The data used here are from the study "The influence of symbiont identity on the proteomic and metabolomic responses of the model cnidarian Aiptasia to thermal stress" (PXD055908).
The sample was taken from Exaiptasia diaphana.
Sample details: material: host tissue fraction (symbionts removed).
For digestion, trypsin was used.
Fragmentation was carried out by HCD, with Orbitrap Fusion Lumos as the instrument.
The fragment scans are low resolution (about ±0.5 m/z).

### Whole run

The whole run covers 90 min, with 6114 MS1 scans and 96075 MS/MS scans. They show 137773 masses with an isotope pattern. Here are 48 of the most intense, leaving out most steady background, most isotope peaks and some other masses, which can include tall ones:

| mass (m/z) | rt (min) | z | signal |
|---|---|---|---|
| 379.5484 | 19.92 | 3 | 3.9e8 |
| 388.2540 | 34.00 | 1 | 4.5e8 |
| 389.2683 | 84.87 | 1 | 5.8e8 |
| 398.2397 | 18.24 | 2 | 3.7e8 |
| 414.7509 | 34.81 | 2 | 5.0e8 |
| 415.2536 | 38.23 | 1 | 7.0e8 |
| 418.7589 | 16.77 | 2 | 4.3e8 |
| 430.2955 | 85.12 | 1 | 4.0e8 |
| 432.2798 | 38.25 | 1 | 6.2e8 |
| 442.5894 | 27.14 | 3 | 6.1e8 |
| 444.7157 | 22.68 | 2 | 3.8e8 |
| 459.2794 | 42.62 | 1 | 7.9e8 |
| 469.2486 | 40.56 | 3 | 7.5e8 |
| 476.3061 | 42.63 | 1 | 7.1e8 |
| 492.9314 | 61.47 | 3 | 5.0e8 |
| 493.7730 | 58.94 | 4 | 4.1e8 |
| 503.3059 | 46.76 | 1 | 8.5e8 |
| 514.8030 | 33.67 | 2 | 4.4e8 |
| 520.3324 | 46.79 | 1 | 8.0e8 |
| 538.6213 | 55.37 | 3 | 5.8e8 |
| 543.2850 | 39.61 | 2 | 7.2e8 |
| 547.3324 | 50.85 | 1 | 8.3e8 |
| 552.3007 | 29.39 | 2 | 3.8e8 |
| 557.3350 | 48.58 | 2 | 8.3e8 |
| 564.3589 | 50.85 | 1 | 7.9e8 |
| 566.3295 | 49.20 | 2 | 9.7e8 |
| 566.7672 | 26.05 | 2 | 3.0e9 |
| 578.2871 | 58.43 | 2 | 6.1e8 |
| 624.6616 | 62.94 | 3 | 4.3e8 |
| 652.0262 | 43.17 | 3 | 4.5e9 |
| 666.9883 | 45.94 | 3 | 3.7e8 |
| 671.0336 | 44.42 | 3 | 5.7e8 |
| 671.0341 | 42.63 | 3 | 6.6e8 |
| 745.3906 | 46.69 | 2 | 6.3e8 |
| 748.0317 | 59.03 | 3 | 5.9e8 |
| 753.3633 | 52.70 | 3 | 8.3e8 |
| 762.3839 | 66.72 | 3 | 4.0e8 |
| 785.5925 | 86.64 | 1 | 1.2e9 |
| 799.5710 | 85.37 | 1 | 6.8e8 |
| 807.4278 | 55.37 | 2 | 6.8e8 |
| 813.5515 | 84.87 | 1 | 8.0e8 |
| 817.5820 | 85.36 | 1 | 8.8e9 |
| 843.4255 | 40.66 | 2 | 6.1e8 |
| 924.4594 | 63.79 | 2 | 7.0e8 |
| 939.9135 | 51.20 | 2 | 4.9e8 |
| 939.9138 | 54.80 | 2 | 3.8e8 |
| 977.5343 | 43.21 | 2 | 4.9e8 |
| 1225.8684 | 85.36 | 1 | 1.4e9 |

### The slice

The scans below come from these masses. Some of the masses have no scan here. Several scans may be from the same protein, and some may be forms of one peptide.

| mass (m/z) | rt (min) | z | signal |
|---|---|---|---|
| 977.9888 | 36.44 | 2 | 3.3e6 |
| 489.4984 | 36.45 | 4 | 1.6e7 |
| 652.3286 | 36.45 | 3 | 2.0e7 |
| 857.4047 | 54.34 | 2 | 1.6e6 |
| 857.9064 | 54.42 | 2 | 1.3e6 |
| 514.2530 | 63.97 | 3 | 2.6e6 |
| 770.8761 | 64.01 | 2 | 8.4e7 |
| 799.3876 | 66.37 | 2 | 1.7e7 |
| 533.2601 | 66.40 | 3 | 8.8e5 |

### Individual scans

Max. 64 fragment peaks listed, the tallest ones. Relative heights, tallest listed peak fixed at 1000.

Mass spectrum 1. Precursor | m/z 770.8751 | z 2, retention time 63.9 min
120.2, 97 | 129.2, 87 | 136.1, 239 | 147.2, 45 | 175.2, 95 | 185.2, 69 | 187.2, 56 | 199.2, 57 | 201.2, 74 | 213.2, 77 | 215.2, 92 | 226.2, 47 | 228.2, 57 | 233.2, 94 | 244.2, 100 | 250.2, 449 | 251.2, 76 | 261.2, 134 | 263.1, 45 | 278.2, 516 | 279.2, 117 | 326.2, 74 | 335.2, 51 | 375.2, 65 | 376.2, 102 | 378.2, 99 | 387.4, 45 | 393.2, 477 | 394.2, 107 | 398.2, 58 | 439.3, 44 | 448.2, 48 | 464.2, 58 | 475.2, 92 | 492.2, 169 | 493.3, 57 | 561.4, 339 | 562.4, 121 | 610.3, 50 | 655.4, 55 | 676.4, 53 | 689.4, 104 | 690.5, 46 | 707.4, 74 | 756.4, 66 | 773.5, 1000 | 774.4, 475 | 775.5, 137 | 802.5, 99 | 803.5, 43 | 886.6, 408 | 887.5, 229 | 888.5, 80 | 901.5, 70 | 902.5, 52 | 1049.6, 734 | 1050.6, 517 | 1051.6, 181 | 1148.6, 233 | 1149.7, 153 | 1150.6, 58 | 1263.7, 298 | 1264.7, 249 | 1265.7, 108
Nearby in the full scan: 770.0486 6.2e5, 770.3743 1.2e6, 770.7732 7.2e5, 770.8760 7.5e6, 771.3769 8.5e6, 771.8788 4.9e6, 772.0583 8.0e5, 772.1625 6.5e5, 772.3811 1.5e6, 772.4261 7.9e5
ID: NYDVYLPDLIC[+57.0215]R
Confidence: almost certain
Source protein: WSC domain-containing protein (A0A913XL14)
Peak assignments: imm. Y = 136.1, y(1) = 175.2, a(2) = 250.2, b(2)-NH3 = 261.2, b(2) = 278.2, y(2) = 335.2, b(3)-H2O = 375.2, b(3)-NH3 = 376.2, y(6)-H2O²⁺ = 378.2, y(6)²⁺ = 387.4, b(3) = 393.2, b(3) 13C = 394.2, y(3) = 448.2, a(4) = 464.2, b(4)-NH3 = 475.2, b(4) = 492.2, b(4) 13C = 493.3, y(4) = 561.4, y(4) 13C = 562.4, b(5) = 655.4, y(5) = 676.4, y(6)-NH3 = 756.4, y(6) = 773.5, y(6) 13C = 774.4, y(7) = 886.6, y(7) 13C = 887.5, y(8) = 1049.6, y(8) 13C = 1050.6, y(9) = 1148.6, y(9) 13C = 1149.7, y(10) = 1263.7, y(10) 13C = 1264.7

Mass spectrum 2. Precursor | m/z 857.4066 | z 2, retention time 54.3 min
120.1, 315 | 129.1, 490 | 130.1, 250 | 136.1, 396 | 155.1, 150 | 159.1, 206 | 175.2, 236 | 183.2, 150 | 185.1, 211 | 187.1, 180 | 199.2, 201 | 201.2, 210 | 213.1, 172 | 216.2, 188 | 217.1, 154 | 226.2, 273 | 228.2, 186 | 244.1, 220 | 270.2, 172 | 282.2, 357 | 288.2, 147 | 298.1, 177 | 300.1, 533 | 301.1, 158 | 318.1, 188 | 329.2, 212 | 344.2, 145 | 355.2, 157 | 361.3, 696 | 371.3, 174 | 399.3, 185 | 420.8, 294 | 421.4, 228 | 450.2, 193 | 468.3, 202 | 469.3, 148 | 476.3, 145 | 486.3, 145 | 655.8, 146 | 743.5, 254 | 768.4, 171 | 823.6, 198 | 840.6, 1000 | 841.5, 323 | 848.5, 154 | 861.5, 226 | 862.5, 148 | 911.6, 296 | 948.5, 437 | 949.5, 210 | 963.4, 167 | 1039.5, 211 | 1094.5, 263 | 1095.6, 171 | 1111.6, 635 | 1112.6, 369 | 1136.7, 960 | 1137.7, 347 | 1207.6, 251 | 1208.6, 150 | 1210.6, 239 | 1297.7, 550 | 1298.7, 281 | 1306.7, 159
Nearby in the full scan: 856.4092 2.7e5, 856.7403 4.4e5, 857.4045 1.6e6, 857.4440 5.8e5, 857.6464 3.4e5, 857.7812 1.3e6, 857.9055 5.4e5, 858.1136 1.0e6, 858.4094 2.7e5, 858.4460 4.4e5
ID: DTTVSVYSGQSIDWR
Confidence: almost certain
Source protein: WSC domain-containing protein (A0A913XL14)
Peak assignments: imm. Y = 136.1, imm. W = 159.1, y(1) = 175.2, b(2)-H2O = 199.2, b(2) = 217.1, b(3)-H2O = 300.1, b(3) = 318.1, y(2)-NH3 = 344.2, y(2) = 361.3, b(4)-H2O = 399.3, y(3) = 476.3, b(5)-H2O = 486.3, prec-H2O²⁺ = 848.5, y(7) = 861.5, y(7) 13C = 862.5, y(8) = 948.5, y(8) 13C = 949.5, y(9)-NH3 = 1094.5, y(9)-NH3 13C = 1095.6, y(9) = 1111.6, y(9) 13C = 1112.6, y(10) = 1210.6, y(11) = 1297.7, y(11) 13C = 1298.7

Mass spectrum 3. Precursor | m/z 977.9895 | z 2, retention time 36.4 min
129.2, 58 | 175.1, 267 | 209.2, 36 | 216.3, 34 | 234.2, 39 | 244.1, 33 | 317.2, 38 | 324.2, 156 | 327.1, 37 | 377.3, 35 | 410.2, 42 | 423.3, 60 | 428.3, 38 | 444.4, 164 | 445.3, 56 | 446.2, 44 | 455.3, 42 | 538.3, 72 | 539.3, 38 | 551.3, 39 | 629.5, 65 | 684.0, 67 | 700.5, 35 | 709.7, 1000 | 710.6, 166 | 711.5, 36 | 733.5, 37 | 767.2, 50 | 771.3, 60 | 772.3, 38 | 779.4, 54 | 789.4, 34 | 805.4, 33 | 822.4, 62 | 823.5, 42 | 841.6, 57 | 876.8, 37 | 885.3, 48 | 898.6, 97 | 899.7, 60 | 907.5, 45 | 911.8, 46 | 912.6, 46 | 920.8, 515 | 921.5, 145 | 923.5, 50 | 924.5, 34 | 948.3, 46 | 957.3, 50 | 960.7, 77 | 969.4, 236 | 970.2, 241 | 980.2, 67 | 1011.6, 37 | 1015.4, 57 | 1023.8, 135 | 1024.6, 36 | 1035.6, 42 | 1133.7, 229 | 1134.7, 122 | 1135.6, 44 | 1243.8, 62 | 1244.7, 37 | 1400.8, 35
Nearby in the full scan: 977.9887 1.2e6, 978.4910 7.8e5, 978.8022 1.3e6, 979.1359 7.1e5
ID: DAHVDGARPLGNYVLSDR
Confidence: almost certain
Source protein: WSC domain-containing protein (A0A913XL14)
Peak assignments: y(1) = 175.1, b(3) = 324.2, y(3) = 377.3, b(4) = 423.3, b(5) = 538.3, y(13)²⁺ = 709.7, b(8)-NH3 = 805.4, b(8) = 822.4, b(8) 13C = 823.5, y(17)²⁺ = 920.8, y(8) = 923.5, y(8) 13C = 924.5, y(10) = 1133.7, y(10) 13C = 1134.7, y(13)-NH3 = 1400.8

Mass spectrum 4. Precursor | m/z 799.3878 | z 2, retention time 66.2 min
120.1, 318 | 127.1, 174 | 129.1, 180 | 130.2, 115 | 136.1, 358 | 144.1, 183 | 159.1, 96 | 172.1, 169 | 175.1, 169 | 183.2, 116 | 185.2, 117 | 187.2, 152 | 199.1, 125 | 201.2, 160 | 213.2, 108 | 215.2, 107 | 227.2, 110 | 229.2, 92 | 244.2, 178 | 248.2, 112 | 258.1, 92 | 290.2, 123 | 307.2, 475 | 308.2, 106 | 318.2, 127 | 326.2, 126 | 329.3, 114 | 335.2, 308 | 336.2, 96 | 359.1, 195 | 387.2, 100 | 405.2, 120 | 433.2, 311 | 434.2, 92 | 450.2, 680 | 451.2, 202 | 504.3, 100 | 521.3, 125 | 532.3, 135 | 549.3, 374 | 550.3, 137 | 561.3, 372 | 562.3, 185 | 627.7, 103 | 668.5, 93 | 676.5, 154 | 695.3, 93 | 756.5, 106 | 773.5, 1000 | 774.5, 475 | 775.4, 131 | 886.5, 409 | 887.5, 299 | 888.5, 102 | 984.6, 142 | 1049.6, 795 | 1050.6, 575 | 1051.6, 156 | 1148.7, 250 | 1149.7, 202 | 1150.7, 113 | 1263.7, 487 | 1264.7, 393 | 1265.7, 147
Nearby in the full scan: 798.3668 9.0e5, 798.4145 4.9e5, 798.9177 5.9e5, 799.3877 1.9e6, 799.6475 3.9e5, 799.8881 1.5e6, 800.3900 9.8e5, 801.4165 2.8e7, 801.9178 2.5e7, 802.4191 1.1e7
Compared with scan 1, the neutral mass is about 57.03 Da heavier. Recurring here: scan 1's y(4), y(5), y(6), y(6)²⁺, y(7), y(8), y(9) and y(10). Moved by the same mass: scan 1's b(3) to 450.2, b(4) to 549.3.
ID: [+57.0215]-NYDVYLPDLIC[+57.0215]R
Confidence: highly likely
Source protein: WSC domain-containing protein (A0A913XL14)
Peak assignments: imm. Y = 136.1, a(1) = 144.1, b(1) = 172.1, y(1) = 175.1, a(2) = 307.2, b(2)-NH3 or y(2)-NH3 = 318.2, y(2) or b(2) = 335.2, y(6)²⁺ = 387.2, b(3)-NH3 = 433.2, b(3)-NH3 13C = 434.2, b(3) = 450.2, b(3) 13C = 451.2, a(4) = 521.3, b(4)-NH3 = 532.3, b(4) = 549.3, b(4) 13C = 550.3, y(4) = 561.3, y(4) 13C = 562.3, y(5) = 676.5, b(5)-NH3 = 695.3, y(6)-NH3 = 756.5, y(6) = 773.5, y(6) 13C = 774.5, y(7) = 886.5, y(7) 13C = 887.5, y(8) = 1049.6, y(8) 13C = 1050.6, y(9) = 1148.7, y(9) 13C = 1149.7, y(10) = 1263.7, y(10) 13C = 1264.7

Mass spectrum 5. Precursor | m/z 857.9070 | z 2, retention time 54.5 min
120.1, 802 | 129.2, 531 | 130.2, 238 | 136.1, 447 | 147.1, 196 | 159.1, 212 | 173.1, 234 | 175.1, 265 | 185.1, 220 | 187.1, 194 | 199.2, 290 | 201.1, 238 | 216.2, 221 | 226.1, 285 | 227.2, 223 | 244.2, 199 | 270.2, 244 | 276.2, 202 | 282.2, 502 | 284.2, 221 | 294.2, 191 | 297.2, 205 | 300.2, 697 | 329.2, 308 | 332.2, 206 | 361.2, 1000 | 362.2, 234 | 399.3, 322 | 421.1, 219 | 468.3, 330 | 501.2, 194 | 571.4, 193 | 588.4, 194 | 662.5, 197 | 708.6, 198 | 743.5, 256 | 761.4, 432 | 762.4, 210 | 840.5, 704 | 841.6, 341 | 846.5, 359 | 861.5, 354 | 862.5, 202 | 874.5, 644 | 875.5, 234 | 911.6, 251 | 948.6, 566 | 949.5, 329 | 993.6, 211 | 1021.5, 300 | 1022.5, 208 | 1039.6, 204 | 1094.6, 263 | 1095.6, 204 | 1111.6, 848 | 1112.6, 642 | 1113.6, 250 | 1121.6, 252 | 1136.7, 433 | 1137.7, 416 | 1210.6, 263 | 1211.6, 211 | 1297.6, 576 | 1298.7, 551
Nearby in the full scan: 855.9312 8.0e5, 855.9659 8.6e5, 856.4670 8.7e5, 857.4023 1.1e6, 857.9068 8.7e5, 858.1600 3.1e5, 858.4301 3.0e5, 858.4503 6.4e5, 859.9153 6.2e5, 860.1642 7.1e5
ID: DTTVSVYSGQSIDWR isolated at M+1
Confidence: almost certain
Source protein: WSC domain-containing protein (A0A913XL14)
Peak assignments: imm. Y = 136.1, imm. W = 159.1, y(1) = 175.1, b(2)-H2O = 199.2, b(3)-H2O = 300.2, y(2) = 361.2, y(2) 13C = 362.2, b(4)-H2O = 399.3, y(4)-H2O = 571.4, y(7) = 861.5, y(7) 13C = 862.5, y(8) = 948.6, y(8) 13C = 949.5, b(10)-NH3 = 1021.5, b(10)-NH3 13C = 1022.5, y(9)-NH3 = 1094.6, y(9)-NH3 13C = 1095.6, y(9) = 1111.6, y(9) 13C = 1112.6, y(10) = 1210.6, y(10) 13C = 1211.6, y(11) = 1297.6, y(11) 13C = 1298.7

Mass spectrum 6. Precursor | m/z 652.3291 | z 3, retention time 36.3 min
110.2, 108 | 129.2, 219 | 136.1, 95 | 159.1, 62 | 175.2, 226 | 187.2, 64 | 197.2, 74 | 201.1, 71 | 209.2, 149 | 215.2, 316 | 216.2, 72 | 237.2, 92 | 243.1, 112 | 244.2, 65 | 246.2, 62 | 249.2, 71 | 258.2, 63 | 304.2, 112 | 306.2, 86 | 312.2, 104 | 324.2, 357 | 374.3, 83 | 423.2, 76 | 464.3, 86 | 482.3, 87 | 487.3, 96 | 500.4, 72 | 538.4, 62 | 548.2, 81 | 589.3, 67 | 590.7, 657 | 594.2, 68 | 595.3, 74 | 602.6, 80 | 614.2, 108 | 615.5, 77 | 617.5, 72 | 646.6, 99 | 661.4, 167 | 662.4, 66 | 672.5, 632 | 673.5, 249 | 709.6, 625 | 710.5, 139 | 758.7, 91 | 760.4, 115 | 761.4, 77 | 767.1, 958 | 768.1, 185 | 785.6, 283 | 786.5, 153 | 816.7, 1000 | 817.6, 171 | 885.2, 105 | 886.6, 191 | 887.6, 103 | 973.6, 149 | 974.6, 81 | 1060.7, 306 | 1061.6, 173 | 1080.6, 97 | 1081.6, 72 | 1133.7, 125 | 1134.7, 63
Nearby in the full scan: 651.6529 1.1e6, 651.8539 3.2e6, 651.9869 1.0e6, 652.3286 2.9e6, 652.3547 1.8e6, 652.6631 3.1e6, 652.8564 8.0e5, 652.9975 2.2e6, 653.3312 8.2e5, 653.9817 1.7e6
Same neutral mass as scan 3, at another charge and at about the same time. Shared peaks include that scan's b(3), b(4), b(5), y(1), y(10) and y(13)²⁺.
ID: DAHVDGARPLGNYVLSDR
Confidence: almost certain
Source protein: WSC domain-containing protein (A0A913XL14)
Peak assignments: imm. H = 110.2, imm. Y = 136.1, a(2) = 159.1, y(1) = 175.2, b(2) = 187.2, b(3)-H2O = 306.2, b(3) = 324.2, b(4) = 423.2, b(5) = 538.4, y(5) = 589.3, y(16)³⁺ = 590.7, b(6) = 595.3, b(12)²⁺ = 602.6, y(17)³⁺ = 614.2, prec-H2O³⁺ = 646.6, y(13)²⁺ = 709.6, y(14)²⁺ = 767.1, y(15)²⁺ = 816.7, y(16)²⁺ = 885.2, y(10) = 1133.7, y(10) 13C = 1134.7

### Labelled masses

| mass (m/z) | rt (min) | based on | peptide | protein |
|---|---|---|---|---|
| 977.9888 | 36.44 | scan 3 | DAHVDGARPLGNYVLSDR | WSC domain-containing protein (A0A913XL14) |
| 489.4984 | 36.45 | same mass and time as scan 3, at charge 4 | DAHVDGARPLGNYVLSDR | WSC domain-containing protein (A0A913XL14) |
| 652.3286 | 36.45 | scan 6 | DAHVDGARPLGNYVLSDR | WSC domain-containing protein (A0A913XL14) |
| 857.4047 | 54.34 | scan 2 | DTTVSVYSGQSIDWR | WSC domain-containing protein (A0A913XL14) |
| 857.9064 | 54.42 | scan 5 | DTTVSVYSGQSIDWR isolated at M+1 | WSC domain-containing protein (A0A913XL14) |
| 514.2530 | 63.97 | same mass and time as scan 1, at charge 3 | NYDVYLPDLIC[+57.0215]R | WSC domain-containing protein (A0A913XL14) |
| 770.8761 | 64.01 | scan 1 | NYDVYLPDLIC[+57.0215]R | WSC domain-containing protein (A0A913XL14) |
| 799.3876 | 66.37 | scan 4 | [+57.0215]-NYDVYLPDLIC[+57.0215]R | WSC domain-containing protein (A0A913XL14) |
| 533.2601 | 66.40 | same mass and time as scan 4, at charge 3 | [+57.0215]-NYDVYLPDLIC[+57.0215]R | WSC domain-containing protein (A0A913XL14) |

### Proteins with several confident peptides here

- Scans 1, 2, 3, 4, 5 and 6: 3 peptides of WSC domain-containing protein (A0A913XL14). These scans cover residues 167-211 of its 442 residues.